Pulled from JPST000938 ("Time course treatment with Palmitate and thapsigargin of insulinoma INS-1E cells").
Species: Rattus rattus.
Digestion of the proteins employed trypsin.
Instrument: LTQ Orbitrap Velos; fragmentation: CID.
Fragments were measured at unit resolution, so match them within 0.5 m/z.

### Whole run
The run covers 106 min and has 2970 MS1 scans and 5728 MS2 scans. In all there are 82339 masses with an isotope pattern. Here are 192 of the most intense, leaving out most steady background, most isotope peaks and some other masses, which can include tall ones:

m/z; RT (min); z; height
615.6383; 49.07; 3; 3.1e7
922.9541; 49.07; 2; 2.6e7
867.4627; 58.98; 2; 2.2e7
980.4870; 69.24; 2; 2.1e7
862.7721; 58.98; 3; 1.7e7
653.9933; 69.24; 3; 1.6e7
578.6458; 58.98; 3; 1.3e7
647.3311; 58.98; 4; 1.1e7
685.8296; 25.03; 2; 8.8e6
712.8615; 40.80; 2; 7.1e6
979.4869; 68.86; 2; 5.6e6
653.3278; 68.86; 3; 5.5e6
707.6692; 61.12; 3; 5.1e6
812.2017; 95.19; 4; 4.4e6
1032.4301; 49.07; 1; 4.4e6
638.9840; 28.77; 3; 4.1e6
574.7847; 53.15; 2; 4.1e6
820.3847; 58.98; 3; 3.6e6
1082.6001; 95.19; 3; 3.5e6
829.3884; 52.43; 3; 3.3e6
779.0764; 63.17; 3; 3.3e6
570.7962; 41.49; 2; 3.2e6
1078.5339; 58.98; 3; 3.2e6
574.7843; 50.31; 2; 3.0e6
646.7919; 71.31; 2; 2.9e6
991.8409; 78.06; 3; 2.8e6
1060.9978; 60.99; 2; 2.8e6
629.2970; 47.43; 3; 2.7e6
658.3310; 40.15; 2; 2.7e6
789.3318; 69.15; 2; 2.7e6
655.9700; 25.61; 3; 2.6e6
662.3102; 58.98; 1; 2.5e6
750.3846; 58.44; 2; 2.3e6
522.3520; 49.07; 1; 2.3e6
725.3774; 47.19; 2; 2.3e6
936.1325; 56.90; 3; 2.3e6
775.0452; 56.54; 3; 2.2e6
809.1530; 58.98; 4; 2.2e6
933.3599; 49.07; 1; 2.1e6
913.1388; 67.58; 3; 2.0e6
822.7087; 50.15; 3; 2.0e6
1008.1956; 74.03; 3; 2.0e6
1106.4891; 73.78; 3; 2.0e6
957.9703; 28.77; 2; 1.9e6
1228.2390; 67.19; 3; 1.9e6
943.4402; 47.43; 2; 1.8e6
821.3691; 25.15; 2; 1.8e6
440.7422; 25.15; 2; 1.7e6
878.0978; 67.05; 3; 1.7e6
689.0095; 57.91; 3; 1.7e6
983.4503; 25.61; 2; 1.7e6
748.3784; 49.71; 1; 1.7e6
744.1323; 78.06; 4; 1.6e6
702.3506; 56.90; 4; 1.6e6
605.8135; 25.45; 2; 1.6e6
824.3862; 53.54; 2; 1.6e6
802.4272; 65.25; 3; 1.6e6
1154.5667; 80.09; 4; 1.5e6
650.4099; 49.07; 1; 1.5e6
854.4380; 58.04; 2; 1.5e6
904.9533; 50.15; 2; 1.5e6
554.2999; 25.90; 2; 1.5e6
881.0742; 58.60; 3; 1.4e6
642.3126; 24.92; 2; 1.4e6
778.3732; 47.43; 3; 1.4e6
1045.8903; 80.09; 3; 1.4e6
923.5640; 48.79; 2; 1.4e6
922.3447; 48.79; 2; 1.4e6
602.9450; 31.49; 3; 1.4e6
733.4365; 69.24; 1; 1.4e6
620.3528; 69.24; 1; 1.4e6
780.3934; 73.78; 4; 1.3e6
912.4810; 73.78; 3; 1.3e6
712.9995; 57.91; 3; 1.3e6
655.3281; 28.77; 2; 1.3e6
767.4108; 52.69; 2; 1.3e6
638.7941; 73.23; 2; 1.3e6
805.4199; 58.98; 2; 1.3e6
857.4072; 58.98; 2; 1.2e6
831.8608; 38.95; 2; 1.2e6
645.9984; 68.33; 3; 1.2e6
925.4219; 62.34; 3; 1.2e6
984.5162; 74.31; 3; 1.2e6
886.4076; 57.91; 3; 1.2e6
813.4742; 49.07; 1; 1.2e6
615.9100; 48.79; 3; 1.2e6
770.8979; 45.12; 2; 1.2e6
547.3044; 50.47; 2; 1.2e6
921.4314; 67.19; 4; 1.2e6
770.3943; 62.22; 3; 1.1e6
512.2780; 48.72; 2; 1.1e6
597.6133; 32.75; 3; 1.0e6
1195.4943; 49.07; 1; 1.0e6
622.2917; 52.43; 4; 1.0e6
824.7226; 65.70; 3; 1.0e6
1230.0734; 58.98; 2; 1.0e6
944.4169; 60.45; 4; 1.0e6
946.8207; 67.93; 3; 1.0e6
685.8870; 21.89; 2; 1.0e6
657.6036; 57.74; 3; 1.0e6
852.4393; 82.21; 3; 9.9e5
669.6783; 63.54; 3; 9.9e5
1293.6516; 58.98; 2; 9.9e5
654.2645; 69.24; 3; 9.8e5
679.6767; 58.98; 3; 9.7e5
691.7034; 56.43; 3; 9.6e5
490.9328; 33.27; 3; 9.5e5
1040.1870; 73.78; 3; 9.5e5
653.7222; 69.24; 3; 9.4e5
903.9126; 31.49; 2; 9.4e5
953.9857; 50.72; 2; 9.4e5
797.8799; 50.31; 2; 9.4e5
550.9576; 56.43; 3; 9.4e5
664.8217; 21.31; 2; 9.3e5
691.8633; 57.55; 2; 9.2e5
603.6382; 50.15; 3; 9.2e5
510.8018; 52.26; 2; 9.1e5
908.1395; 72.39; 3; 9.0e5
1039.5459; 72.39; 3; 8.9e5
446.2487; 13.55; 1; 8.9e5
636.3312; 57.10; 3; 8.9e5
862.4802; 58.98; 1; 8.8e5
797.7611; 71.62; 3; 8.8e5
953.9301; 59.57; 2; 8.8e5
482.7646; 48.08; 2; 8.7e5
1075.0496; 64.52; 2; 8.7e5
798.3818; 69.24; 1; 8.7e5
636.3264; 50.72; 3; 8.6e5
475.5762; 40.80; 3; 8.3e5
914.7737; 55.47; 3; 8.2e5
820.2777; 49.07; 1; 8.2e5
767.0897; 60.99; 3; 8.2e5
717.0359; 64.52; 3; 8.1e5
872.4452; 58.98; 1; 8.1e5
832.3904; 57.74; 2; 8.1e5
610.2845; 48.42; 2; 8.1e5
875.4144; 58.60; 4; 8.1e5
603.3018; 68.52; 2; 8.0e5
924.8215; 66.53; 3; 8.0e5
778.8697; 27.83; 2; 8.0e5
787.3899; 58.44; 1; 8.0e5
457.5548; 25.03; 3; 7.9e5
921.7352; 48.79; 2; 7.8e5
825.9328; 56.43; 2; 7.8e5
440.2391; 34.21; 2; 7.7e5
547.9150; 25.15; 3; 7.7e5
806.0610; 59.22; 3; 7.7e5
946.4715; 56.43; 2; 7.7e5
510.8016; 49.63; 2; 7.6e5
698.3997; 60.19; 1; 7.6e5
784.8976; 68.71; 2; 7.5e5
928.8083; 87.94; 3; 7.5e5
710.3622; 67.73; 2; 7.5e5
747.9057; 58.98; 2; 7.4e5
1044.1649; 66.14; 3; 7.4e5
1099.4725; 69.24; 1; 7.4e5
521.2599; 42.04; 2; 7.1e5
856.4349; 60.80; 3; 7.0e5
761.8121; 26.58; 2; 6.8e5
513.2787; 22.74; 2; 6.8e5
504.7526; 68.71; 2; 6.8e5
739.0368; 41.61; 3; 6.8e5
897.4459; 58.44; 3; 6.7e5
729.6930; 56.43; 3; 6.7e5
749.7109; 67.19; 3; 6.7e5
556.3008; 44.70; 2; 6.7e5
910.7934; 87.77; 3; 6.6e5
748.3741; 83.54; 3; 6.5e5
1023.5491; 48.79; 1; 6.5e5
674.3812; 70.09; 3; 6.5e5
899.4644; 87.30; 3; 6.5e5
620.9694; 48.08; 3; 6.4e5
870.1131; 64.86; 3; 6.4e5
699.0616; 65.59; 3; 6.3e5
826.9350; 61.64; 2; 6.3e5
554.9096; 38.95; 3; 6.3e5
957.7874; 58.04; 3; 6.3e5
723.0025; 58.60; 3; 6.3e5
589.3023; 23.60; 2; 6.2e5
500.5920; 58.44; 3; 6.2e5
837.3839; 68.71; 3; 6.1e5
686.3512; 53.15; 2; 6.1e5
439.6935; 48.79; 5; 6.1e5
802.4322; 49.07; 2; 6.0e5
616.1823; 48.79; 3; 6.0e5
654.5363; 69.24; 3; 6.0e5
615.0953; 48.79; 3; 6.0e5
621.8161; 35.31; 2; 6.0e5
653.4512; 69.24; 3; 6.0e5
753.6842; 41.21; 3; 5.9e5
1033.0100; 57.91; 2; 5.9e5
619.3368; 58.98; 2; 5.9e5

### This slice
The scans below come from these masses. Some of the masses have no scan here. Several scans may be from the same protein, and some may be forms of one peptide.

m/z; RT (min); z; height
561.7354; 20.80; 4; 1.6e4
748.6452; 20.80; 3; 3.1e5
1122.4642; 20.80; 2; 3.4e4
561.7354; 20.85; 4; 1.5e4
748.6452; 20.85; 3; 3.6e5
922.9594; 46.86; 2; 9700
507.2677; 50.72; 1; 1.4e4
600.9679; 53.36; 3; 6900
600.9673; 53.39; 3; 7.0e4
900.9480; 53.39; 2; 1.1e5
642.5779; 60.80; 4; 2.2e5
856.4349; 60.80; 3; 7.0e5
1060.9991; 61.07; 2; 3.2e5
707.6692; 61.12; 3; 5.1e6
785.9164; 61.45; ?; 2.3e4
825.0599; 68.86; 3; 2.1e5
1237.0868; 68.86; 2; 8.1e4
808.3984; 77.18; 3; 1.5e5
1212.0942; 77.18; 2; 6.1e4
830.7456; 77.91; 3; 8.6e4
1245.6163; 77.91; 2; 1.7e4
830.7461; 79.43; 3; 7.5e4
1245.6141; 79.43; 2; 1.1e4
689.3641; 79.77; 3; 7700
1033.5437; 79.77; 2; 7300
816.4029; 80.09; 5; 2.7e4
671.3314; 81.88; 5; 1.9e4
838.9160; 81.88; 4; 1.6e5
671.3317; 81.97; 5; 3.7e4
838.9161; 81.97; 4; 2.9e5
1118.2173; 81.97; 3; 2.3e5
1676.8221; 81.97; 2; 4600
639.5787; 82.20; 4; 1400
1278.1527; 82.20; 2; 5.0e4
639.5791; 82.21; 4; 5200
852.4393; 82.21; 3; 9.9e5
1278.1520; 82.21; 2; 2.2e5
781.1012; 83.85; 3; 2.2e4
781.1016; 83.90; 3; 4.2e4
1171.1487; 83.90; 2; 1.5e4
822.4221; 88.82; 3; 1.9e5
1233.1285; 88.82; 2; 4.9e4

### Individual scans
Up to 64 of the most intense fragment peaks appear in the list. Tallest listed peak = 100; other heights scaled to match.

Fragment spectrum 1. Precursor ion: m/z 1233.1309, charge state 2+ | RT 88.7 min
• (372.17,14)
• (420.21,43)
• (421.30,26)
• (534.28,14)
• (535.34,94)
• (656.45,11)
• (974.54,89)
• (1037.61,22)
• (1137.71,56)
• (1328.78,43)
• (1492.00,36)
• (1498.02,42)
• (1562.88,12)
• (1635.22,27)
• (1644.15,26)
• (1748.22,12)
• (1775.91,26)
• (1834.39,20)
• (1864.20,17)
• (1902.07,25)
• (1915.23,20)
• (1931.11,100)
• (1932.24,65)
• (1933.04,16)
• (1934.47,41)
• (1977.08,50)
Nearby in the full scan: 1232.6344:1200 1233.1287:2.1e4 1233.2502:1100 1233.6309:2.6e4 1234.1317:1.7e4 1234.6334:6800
Fragment ions: b1+ (420.21), b2+ (535.34), b7+ (974.54), y9+ (1037.61), b8+ (1137.71), y11+ (1328.78), y12+ (1492.00), y13+ (1562.88), b13+ (1775.91), y17+ (1931.11), y17+ 13C (1932.24)
Assignment: [iTRAQ8plex]-DDPSLAAYYQSLFSLSDLR
Reliability: 90%
Source protein: Ribosomal oxygenase 2 (Riox2, Q8CFC1, Rattus norvegicus)

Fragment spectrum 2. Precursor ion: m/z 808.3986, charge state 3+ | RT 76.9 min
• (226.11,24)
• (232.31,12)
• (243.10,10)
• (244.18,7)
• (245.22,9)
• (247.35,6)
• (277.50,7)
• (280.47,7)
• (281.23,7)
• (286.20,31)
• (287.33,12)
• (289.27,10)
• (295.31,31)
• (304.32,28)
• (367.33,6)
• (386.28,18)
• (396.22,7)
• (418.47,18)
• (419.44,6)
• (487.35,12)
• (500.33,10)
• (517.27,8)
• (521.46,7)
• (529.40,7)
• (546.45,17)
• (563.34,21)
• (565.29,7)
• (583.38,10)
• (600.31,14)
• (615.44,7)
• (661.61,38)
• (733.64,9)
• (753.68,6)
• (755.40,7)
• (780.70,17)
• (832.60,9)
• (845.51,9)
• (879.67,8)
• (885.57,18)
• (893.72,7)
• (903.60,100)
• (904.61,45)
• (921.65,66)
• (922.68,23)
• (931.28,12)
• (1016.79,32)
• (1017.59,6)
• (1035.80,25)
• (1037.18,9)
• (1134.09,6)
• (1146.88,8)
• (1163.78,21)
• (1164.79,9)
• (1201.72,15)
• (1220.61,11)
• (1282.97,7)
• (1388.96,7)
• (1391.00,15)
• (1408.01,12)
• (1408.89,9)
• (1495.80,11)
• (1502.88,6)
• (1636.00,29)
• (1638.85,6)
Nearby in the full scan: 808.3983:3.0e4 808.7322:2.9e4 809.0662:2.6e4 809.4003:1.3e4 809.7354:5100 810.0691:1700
Fragment ions: y2+ (304.32), y3-NH3+ (386.28), b1+ (418.47), b1+ 13C (419.44), b2-NH3+ (529.40), b2+ (546.45), y4+ (563.34), b3+ (661.61), a4+ (780.70), y7-H2O+ (885.57), a5+ (893.72), y7+ (903.60), y7+ 13C (904.61), b5+ (921.65), b5+ 13C (922.68), y8+ (1016.79), y8+ 13C (1017.59), b6+ (1035.80), b7-NH3+ (1146.88), b7+ (1163.78), b7+ 13C (1164.79), y11+ (1388.96), b9+ (1408.01), b9+ 13C (1408.89), y12+ (1502.88), b11+ (1636.00)
Assignment: [iTRAQ8plex]-IQDFLNQDELDPQC[Carbamidomethyl]VER
Reliability: 99%
Source protein: ATP-binding cassette sub-family C member 3 (Abcc3, O88563, Rattus norvegicus)

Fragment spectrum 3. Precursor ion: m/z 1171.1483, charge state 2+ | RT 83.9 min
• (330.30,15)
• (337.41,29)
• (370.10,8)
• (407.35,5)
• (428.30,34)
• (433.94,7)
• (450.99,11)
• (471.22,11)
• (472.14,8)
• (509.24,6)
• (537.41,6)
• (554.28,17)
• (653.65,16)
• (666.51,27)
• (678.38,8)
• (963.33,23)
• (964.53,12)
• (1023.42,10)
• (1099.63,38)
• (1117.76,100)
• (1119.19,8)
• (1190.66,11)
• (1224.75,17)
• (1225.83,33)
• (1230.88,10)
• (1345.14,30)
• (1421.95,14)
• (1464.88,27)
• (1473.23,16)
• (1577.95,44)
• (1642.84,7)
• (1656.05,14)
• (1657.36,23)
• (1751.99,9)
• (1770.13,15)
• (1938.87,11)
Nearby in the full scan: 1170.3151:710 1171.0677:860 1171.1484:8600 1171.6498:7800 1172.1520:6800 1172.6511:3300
Fragment ions: b4+ (370.10), b5+ (471.22), b6-H2O+ (554.28), y7-H2O+ (1099.63), y7+ (1117.76), b12+ (1224.75), y8+ (1230.88), y12+ (1656.05), y13-H2O+ (1751.99), y13+ (1770.13)
Assignment: [Acetyl]-AANATTNPSQLLPLELVDK[iTRAQ8plex]
Reliability: 90%
Source protein: LSM5 homolog, U6 small nuclear RNA associated (S. cerevisiae) (Predicted), isoform CRA_b (Lsm5_predicted, A6K114, Rattus norvegicus)

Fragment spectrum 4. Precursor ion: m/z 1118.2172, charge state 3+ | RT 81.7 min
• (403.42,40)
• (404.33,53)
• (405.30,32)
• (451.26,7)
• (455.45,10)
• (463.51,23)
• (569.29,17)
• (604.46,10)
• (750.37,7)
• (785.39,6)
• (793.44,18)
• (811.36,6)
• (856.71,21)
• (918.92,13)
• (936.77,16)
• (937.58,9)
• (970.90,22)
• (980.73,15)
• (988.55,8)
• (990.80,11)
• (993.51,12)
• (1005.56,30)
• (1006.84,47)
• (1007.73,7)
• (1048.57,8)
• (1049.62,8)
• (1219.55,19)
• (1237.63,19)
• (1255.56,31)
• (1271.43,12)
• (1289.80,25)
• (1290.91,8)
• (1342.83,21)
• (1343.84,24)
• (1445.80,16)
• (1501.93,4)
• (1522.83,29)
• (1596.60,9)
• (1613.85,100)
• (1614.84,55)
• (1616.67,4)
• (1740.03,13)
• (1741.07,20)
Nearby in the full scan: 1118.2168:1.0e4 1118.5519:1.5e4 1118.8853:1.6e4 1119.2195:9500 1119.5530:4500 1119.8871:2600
Fragment ions: b1+ (404.33), y1+ (451.26), y7-H2O+ (988.55), b15++ or y7+ (1006.84), y9-NH3+ (1237.63), b11+ (1613.85), b11+ 13C (1614.84), y14+ (1740.03)
Assignment: [iTRAQ8plex]-VM[Oxidation]DESM[Oxidation]NLEDIPDSVSTFANEVAAK[iTRAQ8plex]
Reliability: 90%
Source protein: A-kinase anchor protein SPHKAP (Sphkap, P0C6C0, Rattus norvegicus)

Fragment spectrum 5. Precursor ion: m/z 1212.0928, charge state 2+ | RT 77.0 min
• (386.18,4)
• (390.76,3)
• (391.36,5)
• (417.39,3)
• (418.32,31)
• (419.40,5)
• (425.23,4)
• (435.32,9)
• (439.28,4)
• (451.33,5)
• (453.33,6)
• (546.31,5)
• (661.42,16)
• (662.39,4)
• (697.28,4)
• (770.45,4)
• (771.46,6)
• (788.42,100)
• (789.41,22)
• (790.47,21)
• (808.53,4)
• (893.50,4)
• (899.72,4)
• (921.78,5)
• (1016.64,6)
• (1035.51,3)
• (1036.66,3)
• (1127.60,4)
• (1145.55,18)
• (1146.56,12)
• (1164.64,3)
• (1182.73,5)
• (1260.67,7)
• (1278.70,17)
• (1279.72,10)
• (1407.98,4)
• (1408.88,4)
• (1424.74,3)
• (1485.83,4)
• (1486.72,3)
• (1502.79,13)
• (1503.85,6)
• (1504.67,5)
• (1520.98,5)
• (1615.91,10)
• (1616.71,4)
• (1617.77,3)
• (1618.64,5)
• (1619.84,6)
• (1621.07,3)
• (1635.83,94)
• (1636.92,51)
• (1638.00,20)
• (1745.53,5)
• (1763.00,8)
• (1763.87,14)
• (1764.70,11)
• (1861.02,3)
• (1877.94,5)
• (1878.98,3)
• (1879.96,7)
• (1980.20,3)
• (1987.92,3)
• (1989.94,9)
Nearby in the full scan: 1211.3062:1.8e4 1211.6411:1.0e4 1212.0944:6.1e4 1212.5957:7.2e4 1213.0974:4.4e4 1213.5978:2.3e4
The same neutral mass as scan 2, at another charge and at about the same time. The peaks in common include scan 2's b1+, b3+, b6+, b11+ and y8+.
Fragment ions: y3-NH3+ (386.18), b1+ (418.32), b1+ 13C (419.40), b3+ (661.42), b3+ 13C (662.39), y6-H2O+ (770.45), y6-NH3+ (771.46), y6+ (788.42), y6+ 13C (789.41), b4+ (808.53), a5+ (893.50), y8+ (1016.64), b6+ (1035.51), y9-H2O+ (1127.60), y9+ (1145.55), b8+ (1278.70), b8+ 13C (1279.72), y12+ or b10-H2O+ (1502.79), b10+ (1520.98), y13+ (1615.91), y13+ 13C (1616.71), b11+ (1635.83), b11+ 13C (1636.92), y14+ (1763.00), b13+ (1861.02), y15+ (1877.94), y15+ 13C (1878.98), y16-H2O+ (1987.92)
Assignment: [iTRAQ8plex]-IQDFLNQDELDPQC[Carbamidomethyl]VER
Reliability: 99%
Source protein: ATP-binding cassette sub-family C member 3 (Abcc3, O88563, Rattus norvegicus)

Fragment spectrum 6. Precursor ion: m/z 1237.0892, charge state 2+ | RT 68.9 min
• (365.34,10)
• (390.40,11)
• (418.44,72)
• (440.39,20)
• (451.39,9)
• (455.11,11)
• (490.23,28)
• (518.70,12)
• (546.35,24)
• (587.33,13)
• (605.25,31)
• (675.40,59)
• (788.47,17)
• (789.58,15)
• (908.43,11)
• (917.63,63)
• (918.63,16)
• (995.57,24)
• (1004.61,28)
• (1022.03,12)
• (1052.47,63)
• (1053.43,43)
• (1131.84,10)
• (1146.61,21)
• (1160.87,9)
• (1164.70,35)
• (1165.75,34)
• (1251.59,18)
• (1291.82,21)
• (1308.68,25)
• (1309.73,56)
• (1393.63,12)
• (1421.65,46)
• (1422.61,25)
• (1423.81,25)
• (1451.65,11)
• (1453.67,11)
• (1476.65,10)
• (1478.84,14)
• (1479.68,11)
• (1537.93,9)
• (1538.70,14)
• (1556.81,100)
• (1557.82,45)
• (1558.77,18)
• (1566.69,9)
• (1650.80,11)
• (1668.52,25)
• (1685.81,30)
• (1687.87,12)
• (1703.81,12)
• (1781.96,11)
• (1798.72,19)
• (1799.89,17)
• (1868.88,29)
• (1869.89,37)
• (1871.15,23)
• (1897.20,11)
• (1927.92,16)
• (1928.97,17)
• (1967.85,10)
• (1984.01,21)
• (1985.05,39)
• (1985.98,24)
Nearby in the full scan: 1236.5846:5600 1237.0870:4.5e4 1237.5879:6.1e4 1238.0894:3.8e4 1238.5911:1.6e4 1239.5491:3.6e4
Fragment ions: a1+ (390.40), b1+ (418.44), y4+ (490.23), b2+ (546.35), y5-H2O+ (587.33), y5+ (605.25), b3+ (675.40), b4+ (788.47), y8+ (908.43), b5+ (917.63), b5+ 13C (918.63), y9+ (995.57), b6+ (1004.61), y10+ (1052.47), y10+ 13C (1053.43), b7-H2O+ (1146.61), b7+ (1164.70), b8+ (1251.59), b9-NH3+ or y13-H2O+ (1291.82), b9+ (1308.68), y13+ (1309.73), b10+ (1421.65), b10+ 13C (1422.61), y14-H2O+ (1451.65), b11+ (1478.84), b11+ 13C (1479.68), y15-H2O+ (1538.70), y15+ (1556.81), y15+ 13C (1557.82), y16+ (1685.81), y17+ (1798.72), y17+ 13C (1799.89), b15+ (1868.88), b15+ 13C (1869.89), y18+ (1927.92), y18+ 13C (1928.97), b16+ (1984.01)
Assignment: [iTRAQ8plex]-LQELESC[Carbamidomethyl]SGLGSTSDDTDVR
Reliability: 99%
Source protein: GTPase activating protein and VPS9 domains 1 (Gapvd1, A0A8I5Y674, Rattus norvegicus)

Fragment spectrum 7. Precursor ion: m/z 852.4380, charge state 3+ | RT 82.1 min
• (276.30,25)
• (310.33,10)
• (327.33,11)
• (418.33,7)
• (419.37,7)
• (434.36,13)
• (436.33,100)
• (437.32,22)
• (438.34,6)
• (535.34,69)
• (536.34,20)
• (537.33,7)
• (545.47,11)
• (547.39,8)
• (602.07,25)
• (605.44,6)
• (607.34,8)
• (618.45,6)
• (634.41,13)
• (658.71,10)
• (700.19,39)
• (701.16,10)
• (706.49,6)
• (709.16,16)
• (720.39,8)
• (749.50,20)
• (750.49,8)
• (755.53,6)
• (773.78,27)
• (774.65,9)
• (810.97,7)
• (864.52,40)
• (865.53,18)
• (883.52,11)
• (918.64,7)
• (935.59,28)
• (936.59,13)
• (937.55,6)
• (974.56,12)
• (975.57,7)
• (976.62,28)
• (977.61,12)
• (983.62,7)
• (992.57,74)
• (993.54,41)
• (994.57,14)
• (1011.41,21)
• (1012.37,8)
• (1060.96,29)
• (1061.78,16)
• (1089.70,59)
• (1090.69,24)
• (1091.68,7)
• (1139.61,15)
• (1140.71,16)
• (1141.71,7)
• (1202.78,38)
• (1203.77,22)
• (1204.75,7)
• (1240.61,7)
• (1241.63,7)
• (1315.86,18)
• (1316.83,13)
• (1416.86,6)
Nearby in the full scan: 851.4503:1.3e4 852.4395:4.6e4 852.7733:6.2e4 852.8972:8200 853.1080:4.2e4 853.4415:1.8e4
Fragment ions: y2+ (276.30), y3-H2O+ (418.33), b1+ (434.36), y3+ (436.33), y3+ 13C (437.32), y4+ (535.34), y4+ 13C (536.34), b7++ (545.47), b2+ (547.39), b8++ (602.07), b3+ (618.45), y5+ (634.41), b9++ (658.71), b10-H2O++ (700.19), b10++ (709.16), y6+ (749.50), y6+ 13C (750.49), b11-H2O++ (773.78), b12++ (810.97), y7+ (864.52), y7+ 13C (865.53), y8-NH3+ (918.64), y8+ (935.59), y8+ 13C (936.59), y9-H2O+ (974.56), b6+ (976.62), b6+ 13C (977.61), y9+ (992.57), y9+ 13C (993.54), b16++ (1011.41), b17++ (1060.96), b7+ (1089.70), b7+ 13C (1090.69), y10+ (1139.61), b18++ (1140.71), b8+ (1202.78), b8+ 13C (1203.77), y11+ (1240.61), b9+ (1315.86), b9+ 13C (1316.83), b10+ (1416.86)
Assignment: [iTRAQ8plex]-ELANDELILTFGADDVVC[Carbamidomethyl]TR
Reliability: 99%
Source protein: Cellular retinoic acid-binding protein 1 (Crabp1, P62966, Rattus norvegicus)

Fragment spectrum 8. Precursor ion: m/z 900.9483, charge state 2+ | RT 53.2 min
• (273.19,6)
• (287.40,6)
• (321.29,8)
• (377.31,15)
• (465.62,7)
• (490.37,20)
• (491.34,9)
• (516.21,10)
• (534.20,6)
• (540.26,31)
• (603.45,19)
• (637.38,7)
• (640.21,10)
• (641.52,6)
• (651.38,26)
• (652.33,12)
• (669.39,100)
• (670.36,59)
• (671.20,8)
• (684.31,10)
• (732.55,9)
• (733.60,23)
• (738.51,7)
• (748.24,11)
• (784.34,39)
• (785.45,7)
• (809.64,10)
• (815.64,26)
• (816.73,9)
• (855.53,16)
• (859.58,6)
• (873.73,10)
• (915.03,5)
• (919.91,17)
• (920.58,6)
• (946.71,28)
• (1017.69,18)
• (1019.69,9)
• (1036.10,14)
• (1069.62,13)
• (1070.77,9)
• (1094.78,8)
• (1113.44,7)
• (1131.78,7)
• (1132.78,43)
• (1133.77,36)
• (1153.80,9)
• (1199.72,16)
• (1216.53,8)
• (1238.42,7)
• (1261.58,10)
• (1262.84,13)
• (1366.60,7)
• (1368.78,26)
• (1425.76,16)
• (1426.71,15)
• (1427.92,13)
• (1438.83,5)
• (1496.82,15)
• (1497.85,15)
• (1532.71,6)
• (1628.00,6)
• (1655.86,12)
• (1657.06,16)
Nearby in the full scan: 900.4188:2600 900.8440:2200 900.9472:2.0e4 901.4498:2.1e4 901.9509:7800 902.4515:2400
Fragment ions: y2-NH3+ (273.19), y3+ (377.31), b3+ (490.37), b3+ 13C (491.34), y4+ (540.26), b4+ (603.45), y5-H2O+ (651.38), y5+ (669.39), b5+ (732.55), y6+ (784.34), y6+ 13C (785.45), b6-H2O+ (815.64), b6-H2O+ 13C (816.73), y7+ (855.53), b7+ (946.71), b8+ (1017.69), y9+ (1069.62), y9+ 13C (1070.77), b9+ (1132.78), b9+ 13C (1133.77), y12+ (1368.78), y13+ (1425.76), y13+ 13C (1426.71)
Assignment: [iTRAQ8plex]-AGGIETIAN[Deamidated]EYSDR
Reliability: 99%
Source protein: Heat shock 70 kDa protein 4 (Hspa4, O88600, Rattus norvegicus)

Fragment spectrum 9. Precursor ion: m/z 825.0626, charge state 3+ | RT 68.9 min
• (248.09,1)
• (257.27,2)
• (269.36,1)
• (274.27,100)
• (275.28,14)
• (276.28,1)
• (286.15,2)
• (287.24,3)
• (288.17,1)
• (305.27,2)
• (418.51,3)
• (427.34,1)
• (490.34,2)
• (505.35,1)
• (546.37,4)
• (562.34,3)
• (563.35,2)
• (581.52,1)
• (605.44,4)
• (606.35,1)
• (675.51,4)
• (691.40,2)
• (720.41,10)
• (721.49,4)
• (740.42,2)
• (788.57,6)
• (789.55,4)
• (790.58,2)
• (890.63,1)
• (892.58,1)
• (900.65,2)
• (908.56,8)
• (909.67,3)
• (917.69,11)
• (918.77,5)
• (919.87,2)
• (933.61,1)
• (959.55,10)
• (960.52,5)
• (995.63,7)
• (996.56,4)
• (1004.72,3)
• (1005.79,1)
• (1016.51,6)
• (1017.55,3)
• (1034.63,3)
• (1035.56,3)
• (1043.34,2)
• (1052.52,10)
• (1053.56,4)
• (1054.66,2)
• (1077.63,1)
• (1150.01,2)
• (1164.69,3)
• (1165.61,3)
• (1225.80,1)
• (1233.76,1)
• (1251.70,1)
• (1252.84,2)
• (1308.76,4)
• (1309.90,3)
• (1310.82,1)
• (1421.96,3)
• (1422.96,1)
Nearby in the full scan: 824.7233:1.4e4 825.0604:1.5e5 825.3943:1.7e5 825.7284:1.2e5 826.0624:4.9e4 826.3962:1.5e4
Same neutral mass as scan 6, in a different charge state and at about the same time. Shared peaks include that scan's b8+, b9+, b10+, y4+, y5+, y8+, y9+ and y10+.
Fragment ions: y2-NH3+ (257.27), y2+ (274.27), b1+ (418.51), y4+ (490.34), b2+ (546.37), y5+ (605.44), y5+ 13C (606.35), b3+ (675.51), y6+ (720.41), y6+ 13C (721.49), b4+ (788.57), y8+ (908.56), y8+ 13C (909.67), b5+ (917.69), b5+ 13C (918.77), y9+ (995.63), y9+ 13C (996.56), b6+ (1004.72), b6+ 13C (1005.79), y10+ (1052.52), y10+ 13C (1053.56), b7+ (1164.69), y11+ (1165.61), b8+ (1251.70), b9+ (1308.76), b9+ 13C (1309.90), b10+ (1421.96), b10+ 13C (1422.96)
Assignment: [iTRAQ8plex]-LQELESC[Carbamidomethyl]SGLGSTSDDTDVR
Reliability: 99%
Source protein: GTPase activating protein and VPS9 domains 1 (Gapvd1, A0A8I5Y674, Rattus norvegicus)

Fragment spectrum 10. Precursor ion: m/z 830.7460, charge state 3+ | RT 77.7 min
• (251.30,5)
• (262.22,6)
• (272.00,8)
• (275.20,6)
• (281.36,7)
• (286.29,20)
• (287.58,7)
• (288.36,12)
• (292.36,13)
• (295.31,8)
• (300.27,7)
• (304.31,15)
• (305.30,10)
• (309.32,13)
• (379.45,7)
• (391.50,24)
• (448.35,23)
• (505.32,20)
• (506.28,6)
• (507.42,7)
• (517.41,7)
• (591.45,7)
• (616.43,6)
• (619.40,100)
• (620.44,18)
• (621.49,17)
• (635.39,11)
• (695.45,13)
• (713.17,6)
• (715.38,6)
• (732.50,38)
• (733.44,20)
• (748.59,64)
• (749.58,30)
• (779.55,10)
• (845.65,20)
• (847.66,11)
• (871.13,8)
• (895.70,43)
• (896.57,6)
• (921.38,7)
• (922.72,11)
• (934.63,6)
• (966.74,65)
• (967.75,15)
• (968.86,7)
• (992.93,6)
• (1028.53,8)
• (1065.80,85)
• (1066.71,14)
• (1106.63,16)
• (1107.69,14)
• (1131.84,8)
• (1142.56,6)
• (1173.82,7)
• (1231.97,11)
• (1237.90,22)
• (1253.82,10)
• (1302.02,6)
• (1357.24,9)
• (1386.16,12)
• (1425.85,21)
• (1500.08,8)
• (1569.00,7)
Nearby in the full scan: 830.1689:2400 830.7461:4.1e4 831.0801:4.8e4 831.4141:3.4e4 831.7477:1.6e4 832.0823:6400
Fragment ions: y2-H2O+ (286.29), y2+ (304.31), y3+ (391.50), y4+ (448.35), y5+ (505.32), y5+ 13C (506.28), y6+ (619.40), y6+ 13C (620.44), b4+ (635.39), y7+ (732.50), y7+ 13C (733.44), b5+ (748.59), b5+ 13C (749.58), y8+ (845.65), b14-H2O++ (871.13), b6+ (895.70), b6+ 13C (896.57), b7+ (966.74), b7+ 13C (967.75), b8+ (1065.80), b8+ 13C (1066.71), y10+ (1106.63), y10+ 13C (1107.69), b10+ (1237.90), y11+ (1253.82), y13+ (1425.85)
Assignment: [iTRAQ8plex]-GDSALFAVN[Deamidated]GFNM[Oxidation]LINGGSER
Reliability: 85%
Lower-ranked matches: [iTRAQ8plex]-GDSALFAVNGFN[Deamidated]M[Oxidation]LINGGSER (prob. 5%)
Localization is not certain.
Source protein: Microtubule-associated protein 1B (Map1b, P15205, Rattus norvegicus)

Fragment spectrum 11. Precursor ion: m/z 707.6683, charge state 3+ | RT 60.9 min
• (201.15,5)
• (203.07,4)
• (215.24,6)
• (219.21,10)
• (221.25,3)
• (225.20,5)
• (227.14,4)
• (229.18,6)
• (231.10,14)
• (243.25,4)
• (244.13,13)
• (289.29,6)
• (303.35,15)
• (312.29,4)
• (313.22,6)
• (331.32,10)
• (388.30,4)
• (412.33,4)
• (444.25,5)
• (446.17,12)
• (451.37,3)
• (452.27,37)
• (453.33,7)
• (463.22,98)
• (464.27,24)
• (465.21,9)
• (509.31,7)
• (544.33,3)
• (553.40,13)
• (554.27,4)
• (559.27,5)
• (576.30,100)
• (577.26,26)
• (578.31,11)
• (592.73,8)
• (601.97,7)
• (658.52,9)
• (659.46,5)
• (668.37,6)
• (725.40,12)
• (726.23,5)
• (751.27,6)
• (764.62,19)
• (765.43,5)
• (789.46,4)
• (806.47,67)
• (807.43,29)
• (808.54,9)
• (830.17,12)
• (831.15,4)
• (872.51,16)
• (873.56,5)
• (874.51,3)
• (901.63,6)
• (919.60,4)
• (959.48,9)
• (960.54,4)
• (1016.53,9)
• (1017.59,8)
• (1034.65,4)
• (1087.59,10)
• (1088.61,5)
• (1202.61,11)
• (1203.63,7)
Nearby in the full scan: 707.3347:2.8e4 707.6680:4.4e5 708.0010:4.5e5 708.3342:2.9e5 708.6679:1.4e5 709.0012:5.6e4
Fragment ions: y2+ (303.35), y3-NH3+ (446.17), b1+ (452.27), b1+ 13C (453.33), y3+ (463.22), y3+ 13C (464.27), b2+ (553.40), b2+ 13C (554.27), y4+ (576.30), y4+ 13C (577.26), b9++ (601.97), b10++ (658.52), b3+ (668.37), b4+ (725.40), b4+ 13C (726.23), b12-H2O++ (764.62), y6-NH3+ (789.46), y6+ (806.47), y6+ 13C (807.43), b13++ (830.17), b5+ (872.51), b5+ 13C (873.56), y7+ (919.60), b6+ (959.48), b6+ 13C (960.54), b7+ (1016.53), y8+ (1034.65), b8+ (1087.59), b9+ (1202.61), b9+ 13C (1203.63)
Assignment: [iTRAQ8plex]-M[Oxidation]TN[Deamidated]GFSGADLTEIC[Carbamidomethyl]QR
Reliability: 95%
Source protein: Transitional endoplasmic reticulum ATPase (Vcp, P46462, Rattus norvegicus)

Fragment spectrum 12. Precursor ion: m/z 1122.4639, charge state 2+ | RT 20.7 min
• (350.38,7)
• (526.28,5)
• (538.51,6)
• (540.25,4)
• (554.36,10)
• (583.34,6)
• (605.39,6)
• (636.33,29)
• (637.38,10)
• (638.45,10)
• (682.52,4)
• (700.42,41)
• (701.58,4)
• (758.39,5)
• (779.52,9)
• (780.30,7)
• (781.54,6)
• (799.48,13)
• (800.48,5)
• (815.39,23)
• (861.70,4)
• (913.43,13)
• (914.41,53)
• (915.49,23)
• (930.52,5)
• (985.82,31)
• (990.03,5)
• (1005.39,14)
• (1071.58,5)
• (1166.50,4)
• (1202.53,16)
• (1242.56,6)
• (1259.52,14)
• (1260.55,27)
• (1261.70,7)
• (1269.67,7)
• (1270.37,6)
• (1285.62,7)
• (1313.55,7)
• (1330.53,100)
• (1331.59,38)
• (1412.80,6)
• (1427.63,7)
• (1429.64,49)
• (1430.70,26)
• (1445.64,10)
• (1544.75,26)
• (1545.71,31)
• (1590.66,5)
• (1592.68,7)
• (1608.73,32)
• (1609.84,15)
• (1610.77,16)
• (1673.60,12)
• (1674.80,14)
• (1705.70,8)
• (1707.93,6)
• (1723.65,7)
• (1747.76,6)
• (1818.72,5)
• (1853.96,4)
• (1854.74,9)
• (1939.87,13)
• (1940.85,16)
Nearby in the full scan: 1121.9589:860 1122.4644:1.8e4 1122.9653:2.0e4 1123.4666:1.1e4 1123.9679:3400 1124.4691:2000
Fragment ions: y5-NH3+ (554.36), b3+ (636.33), b3+ 13C (637.38), y6+ (700.42), y6+ 13C (701.58), b4+ (799.48), b4+ 13C (800.48), y7+ (815.39), y8-NH3+ (913.43), b5+ (914.41), b5+ 13C (915.49), y8+ (930.52), a8+ (1071.58), y11+ (1202.53), y12-NH3+ (1242.56), y12+ (1259.52), y13-NH3+ (1313.55), y13+ (1330.53), y13+ 13C (1331.59), y14-H2O+ (1427.63), b11+ (1429.64), b11+ 13C (1430.70), y14+ (1445.64), b12+ (1544.75), y15-H2O+ (1590.66), y15+ (1608.73), y15+ 13C (1609.84), b13+ (1673.60), b13+ 13C (1674.80), y16-H2O+ (1705.70), y16+ (1723.65)
Assignment: [iTRAQ8plex]-SEDYDAGGSQDDEGSHDR
Reliability: 99%
Source protein: BTB/POZ domain-containing protein 8 (Btbd8, D4A0X3, Rattus norvegicus)

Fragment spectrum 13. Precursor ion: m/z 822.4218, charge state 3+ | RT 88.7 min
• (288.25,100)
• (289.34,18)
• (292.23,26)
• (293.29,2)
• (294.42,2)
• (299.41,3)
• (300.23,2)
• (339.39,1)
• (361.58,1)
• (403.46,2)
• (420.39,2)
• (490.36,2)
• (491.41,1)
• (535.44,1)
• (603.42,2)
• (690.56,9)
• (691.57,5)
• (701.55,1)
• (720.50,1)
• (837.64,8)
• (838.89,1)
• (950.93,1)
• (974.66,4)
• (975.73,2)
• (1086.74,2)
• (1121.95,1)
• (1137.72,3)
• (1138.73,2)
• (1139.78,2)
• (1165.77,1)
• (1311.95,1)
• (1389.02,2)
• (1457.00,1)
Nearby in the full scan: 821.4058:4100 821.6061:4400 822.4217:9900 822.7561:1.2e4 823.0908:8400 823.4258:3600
The same neutral mass as scan 1, at another charge and at about the same time. The peaks in common include scan 1's b1+, b2+, b7+ and b8+.
Fragment ions: y2+ (288.25), b1+ (420.39), y4+ (490.36), b2+ (535.44), y5+ (603.42), y6+ (690.56), y6+ 13C (691.57), y7+ (837.64), b7+ (974.66), b7+ 13C (975.73), b8+ (1137.72), b8+ 13C (1138.73), y10+ (1165.77)
Assignment: [iTRAQ8plex]-DDPSLAAYYQSLFSLSDLR
Reliability: 99%
Source protein: Ribosomal oxygenase 2 (Riox2, Q8CFC1, Rattus norvegicus)

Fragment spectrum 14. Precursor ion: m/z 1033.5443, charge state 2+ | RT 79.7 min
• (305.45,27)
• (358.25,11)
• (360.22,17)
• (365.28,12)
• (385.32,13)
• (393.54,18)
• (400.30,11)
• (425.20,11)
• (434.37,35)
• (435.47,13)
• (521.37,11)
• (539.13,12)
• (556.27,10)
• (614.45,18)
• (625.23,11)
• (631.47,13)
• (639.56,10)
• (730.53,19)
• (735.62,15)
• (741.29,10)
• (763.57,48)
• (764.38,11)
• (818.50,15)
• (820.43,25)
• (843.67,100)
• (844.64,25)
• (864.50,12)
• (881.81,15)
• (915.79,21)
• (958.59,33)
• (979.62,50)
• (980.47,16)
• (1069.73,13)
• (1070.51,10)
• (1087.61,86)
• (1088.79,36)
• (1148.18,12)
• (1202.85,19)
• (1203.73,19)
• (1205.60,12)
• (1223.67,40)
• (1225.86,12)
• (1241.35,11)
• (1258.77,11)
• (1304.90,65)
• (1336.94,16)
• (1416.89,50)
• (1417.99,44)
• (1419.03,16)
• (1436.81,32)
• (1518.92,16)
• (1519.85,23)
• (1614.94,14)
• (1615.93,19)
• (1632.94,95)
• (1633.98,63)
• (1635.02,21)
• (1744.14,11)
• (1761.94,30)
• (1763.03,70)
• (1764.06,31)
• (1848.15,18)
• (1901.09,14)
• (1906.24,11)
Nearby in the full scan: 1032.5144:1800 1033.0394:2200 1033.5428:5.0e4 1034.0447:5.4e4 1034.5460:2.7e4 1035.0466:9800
Fragment ions: y3-NH3+ (400.30), b1+ (434.37), b1+ 13C (435.47), b2+ (521.37), y5-NH3+ (614.45), y5+ (631.47), y6+ (730.53), a4+ (735.62), b4+ (763.57), b4+ 13C (764.38), y7+ (843.67), y7+ 13C (844.64), b5+ (864.50), y8+ (958.59), b6+ (979.62), b6+ 13C (980.47), y9-H2O+ (1069.73), y9+ (1087.61), y9+ 13C (1088.79), y10+ (1202.85), b8-H2O+ (1205.60), b8+ (1223.67), y12+ (1416.89), y12+ 13C (1417.99), b11-H2O+ (1518.92), y14-H2O+ (1614.94), y14-NH3+ (1615.93), y14+ (1632.94), y14+ 13C (1633.98), b13+ (1763.03), b13+ 13C (1764.06)
Assignment: [iTRAQ8plex]-ESELTDEDIVTILER
Reliability: 99%
Source protein: SWI/SNF related, matrix associated, actin dependent regulator of chromatin, subfamily a, member 1 (Smarca1, A0A8I5YCJ3, Rattus norvegicus)

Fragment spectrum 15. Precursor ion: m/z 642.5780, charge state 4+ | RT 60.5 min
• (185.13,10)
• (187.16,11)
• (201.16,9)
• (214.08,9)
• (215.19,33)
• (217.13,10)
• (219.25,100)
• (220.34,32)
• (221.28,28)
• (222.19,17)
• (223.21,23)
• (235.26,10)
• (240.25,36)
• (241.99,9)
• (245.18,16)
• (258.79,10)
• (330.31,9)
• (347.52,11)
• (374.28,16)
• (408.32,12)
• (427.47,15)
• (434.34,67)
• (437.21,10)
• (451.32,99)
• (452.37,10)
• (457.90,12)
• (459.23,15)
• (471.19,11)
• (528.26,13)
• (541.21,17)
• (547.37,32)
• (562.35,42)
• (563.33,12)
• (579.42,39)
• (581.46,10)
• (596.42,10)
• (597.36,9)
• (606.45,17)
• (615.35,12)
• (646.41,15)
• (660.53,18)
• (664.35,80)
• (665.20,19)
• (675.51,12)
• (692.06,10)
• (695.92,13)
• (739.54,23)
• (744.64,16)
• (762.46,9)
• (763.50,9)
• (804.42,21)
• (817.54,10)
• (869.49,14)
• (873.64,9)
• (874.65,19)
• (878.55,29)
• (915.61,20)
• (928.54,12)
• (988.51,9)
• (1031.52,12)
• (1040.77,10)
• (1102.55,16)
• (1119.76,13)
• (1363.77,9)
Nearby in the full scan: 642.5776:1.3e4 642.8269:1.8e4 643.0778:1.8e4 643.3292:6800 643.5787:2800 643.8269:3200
Fragment ions: b1+ (434.34), y1+ (451.32), y1+ 13C (452.37), b2+ (547.37), y2-NH3+ (562.35), y2-NH3+ 13C (563.33), y2+ (579.42), y9++ (660.53), y10++ (695.92), b5+ (804.42), b6-H2O+ (915.61)
Assignment: [iTRAQ8plex]-ELGSLEEDANPDEEGVQK[iTRAQ8plex]
Reliability: 90%
Source protein: Protein canopy homolog 3 (Cnpy3, G3V828, Rattus norvegicus)

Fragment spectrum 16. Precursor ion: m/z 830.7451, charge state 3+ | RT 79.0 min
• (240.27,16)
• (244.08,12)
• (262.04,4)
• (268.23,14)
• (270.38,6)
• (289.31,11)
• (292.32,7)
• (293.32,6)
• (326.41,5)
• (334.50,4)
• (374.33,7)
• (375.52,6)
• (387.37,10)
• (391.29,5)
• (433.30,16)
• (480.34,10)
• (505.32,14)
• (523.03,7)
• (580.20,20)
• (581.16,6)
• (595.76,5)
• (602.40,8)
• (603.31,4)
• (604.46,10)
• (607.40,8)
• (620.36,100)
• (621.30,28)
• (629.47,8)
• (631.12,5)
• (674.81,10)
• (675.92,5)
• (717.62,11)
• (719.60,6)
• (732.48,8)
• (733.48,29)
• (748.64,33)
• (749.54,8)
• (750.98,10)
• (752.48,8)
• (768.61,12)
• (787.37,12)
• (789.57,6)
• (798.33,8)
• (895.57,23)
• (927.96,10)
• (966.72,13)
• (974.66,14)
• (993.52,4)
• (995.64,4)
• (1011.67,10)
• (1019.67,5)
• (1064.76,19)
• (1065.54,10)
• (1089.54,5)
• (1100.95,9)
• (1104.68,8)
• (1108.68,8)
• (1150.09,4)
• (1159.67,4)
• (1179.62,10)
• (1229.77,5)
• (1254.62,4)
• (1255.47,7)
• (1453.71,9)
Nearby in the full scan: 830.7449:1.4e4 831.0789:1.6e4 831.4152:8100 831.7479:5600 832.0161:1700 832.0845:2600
Same precursor as scan 10. A modification may sit on another residue here, which would move the fragments between the two sites. Recurring here: that scan's b5+, b6+, b7+, y3+ and y5+.
Fragment ions: y3-NH3+ (374.33), y3+ (391.29), y5+ (505.32), y6-H2O+ (602.40), a4+ (607.40), y6+ (620.36), y6+ 13C (621.30), y7+ (733.48), b5+ (748.64), y15-H2O++ (789.57), y15++ (798.33), b6+ (895.57), b7+ (966.72), y9+ (993.52), y10-H2O+ (1089.54), b9+ (1179.62), y11+ (1254.62)
Assignment: [iTRAQ8plex]-GDSALFAVNGFNM[Oxidation]LIN[Deamidated]GGSER
Reliability: 98%
Source protein: Microtubule-associated protein 1B (Map1b, P15205, Rattus norvegicus)

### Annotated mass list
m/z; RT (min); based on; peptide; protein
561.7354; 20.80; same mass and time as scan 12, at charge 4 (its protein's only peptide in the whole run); [iTRAQ8plex]-SEDYDAGGSQDDEGSHDR; Btbd8 (rests on one peptide)
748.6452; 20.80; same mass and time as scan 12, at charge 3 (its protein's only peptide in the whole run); [iTRAQ8plex]-SEDYDAGGSQDDEGSHDR; Btbd8 (rests on one peptide)
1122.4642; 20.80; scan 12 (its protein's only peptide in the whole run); [iTRAQ8plex]-SEDYDAGGSQDDEGSHDR; Btbd8 (rests on one peptide)
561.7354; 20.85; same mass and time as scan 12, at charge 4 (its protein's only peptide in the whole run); [iTRAQ8plex]-SEDYDAGGSQDDEGSHDR; Btbd8 (rests on one peptide)
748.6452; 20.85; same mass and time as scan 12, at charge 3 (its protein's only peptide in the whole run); [iTRAQ8plex]-SEDYDAGGSQDDEGSHDR; Btbd8 (rests on one peptide)
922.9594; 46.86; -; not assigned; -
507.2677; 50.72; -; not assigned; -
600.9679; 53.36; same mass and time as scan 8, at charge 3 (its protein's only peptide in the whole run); [iTRAQ8plex]-AGGIETIAN[Deamidated]EYSDR; Hspa4 (rests on one peptide)
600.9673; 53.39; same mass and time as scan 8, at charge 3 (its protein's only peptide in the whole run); [iTRAQ8plex]-AGGIETIAN[Deamidated]EYSDR; Hspa4 (rests on one peptide)
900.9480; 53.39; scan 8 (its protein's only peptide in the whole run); [iTRAQ8plex]-AGGIETIAN[Deamidated]EYSDR; Hspa4 (rests on one peptide)
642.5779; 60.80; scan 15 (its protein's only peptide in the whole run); [iTRAQ8plex]-ELGSLEEDANPDEEGVQK[iTRAQ8plex]; Cnpy3 (rests on one peptide)
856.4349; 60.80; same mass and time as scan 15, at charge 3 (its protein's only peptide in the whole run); [iTRAQ8plex]-ELGSLEEDANPDEEGVQK[iTRAQ8plex]; Cnpy3 (rests on one peptide)
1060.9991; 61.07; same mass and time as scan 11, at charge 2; [iTRAQ8plex]-M[Oxidation]TN[Deamidated]GFSGADLTEIC[Carbamidomethyl]QR; Vcp
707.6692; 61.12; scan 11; [iTRAQ8plex]-M[Oxidation]TN[Deamidated]GFSGADLTEIC[Carbamidomethyl]QR; Vcp
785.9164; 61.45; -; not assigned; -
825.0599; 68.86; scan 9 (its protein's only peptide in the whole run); [iTRAQ8plex]-LQELESC[Carbamidomethyl]SGLGSTSDDTDVR; Gapvd1 (rests on one peptide)
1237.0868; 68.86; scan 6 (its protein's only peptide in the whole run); [iTRAQ8plex]-LQELESC[Carbamidomethyl]SGLGSTSDDTDVR; Gapvd1 (rests on one peptide)
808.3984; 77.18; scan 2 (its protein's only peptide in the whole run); [iTRAQ8plex]-IQDFLNQDELDPQC[Carbamidomethyl]VER; Abcc3 (rests on one peptide)
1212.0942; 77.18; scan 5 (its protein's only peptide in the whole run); [iTRAQ8plex]-IQDFLNQDELDPQC[Carbamidomethyl]VER; Abcc3 (rests on one peptide)
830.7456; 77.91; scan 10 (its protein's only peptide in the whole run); [iTRAQ8plex]-GDSALFAVN[Deamidated]GFNM[Oxidation]LINGGSER (site uncertain); Map1b (rests on one peptide)
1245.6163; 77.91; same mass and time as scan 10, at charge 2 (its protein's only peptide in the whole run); [iTRAQ8plex]-GDSALFAVN[Deamidated]GFNM[Oxidation]LINGGSER (site uncertain); Map1b (rests on one peptide)
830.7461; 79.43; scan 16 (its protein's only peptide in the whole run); [iTRAQ8plex]-GDSALFAVNGFNM[Oxidation]LIN[Deamidated]GGSER; Map1b (rests on one peptide)
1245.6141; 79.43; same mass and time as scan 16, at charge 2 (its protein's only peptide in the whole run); [iTRAQ8plex]-GDSALFAVNGFNM[Oxidation]LIN[Deamidated]GGSER; Map1b (rests on one peptide)
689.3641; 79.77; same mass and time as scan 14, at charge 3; [iTRAQ8plex]-ESELTDEDIVTILER; Smarca1
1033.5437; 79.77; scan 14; [iTRAQ8plex]-ESELTDEDIVTILER; Smarca1
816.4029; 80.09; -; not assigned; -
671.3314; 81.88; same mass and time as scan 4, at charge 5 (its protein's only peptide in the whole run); [iTRAQ8plex]-VM[Oxidation]DESM[Oxidation]NLEDIPDSVSTFANEVAAK[iTRAQ8plex]; Sphkap (rests on one peptide)
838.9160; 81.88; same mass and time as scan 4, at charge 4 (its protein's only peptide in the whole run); [iTRAQ8plex]-VM[Oxidation]DESM[Oxidation]NLEDIPDSVSTFANEVAAK[iTRAQ8plex]; Sphkap (rests on one peptide)
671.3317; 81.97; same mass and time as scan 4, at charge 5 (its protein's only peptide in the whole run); [iTRAQ8plex]-VM[Oxidation]DESM[Oxidation]NLEDIPDSVSTFANEVAAK[iTRAQ8plex]; Sphkap (rests on one peptide)
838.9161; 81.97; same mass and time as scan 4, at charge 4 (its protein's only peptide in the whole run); [iTRAQ8plex]-VM[Oxidation]DESM[Oxidation]NLEDIPDSVSTFANEVAAK[iTRAQ8plex]; Sphkap (rests on one peptide)
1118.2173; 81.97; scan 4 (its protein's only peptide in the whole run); [iTRAQ8plex]-VM[Oxidation]DESM[Oxidation]NLEDIPDSVSTFANEVAAK[iTRAQ8plex]; Sphkap (rests on one peptide)
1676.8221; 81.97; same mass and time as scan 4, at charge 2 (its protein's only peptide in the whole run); [iTRAQ8plex]-VM[Oxidation]DESM[Oxidation]NLEDIPDSVSTFANEVAAK[iTRAQ8plex]; Sphkap (rests on one peptide)
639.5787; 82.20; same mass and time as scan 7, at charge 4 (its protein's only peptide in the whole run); [iTRAQ8plex]-ELANDELILTFGADDVVC[Carbamidomethyl]TR; Crabp1 (rests on one peptide)
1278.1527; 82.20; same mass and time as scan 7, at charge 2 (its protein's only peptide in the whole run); [iTRAQ8plex]-ELANDELILTFGADDVVC[Carbamidomethyl]TR; Crabp1 (rests on one peptide)
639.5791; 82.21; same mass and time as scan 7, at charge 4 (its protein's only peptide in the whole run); [iTRAQ8plex]-ELANDELILTFGADDVVC[Carbamidomethyl]TR; Crabp1 (rests on one peptide)
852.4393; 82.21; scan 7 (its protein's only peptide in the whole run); [iTRAQ8plex]-ELANDELILTFGADDVVC[Carbamidomethyl]TR; Crabp1 (rests on one peptide)
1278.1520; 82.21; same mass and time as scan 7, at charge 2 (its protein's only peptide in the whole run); [iTRAQ8plex]-ELANDELILTFGADDVVC[Carbamidomethyl]TR; Crabp1 (rests on one peptide)
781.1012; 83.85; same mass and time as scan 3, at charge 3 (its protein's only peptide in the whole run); [Acetyl]-AANATTNPSQLLPLELVDK[iTRAQ8plex]; LSM5 homolog, U6 small nuclear RNA associated (S. cerevisiae) (Predicted), isoform CRA_b (A6K114) (rests on one peptide)
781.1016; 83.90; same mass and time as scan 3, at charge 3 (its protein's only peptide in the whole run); [Acetyl]-AANATTNPSQLLPLELVDK[iTRAQ8plex]; LSM5 homolog, U6 small nuclear RNA associated (S. cerevisiae) (Predicted), isoform CRA_b (A6K114) (rests on one peptide)
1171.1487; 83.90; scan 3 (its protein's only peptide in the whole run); [Acetyl]-AANATTNPSQLLPLELVDK[iTRAQ8plex]; LSM5 homolog, U6 small nuclear RNA associated (S. cerevisiae) (Predicted), isoform CRA_b (A6K114) (rests on one peptide)
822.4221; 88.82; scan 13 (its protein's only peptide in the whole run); [iTRAQ8plex]-DDPSLAAYYQSLFSLSDLR; Riox2 (rests on one peptide)
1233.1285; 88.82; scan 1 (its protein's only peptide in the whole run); [iTRAQ8plex]-DDPSLAAYYQSLFSLSDLR; Riox2 (rests on one peptide)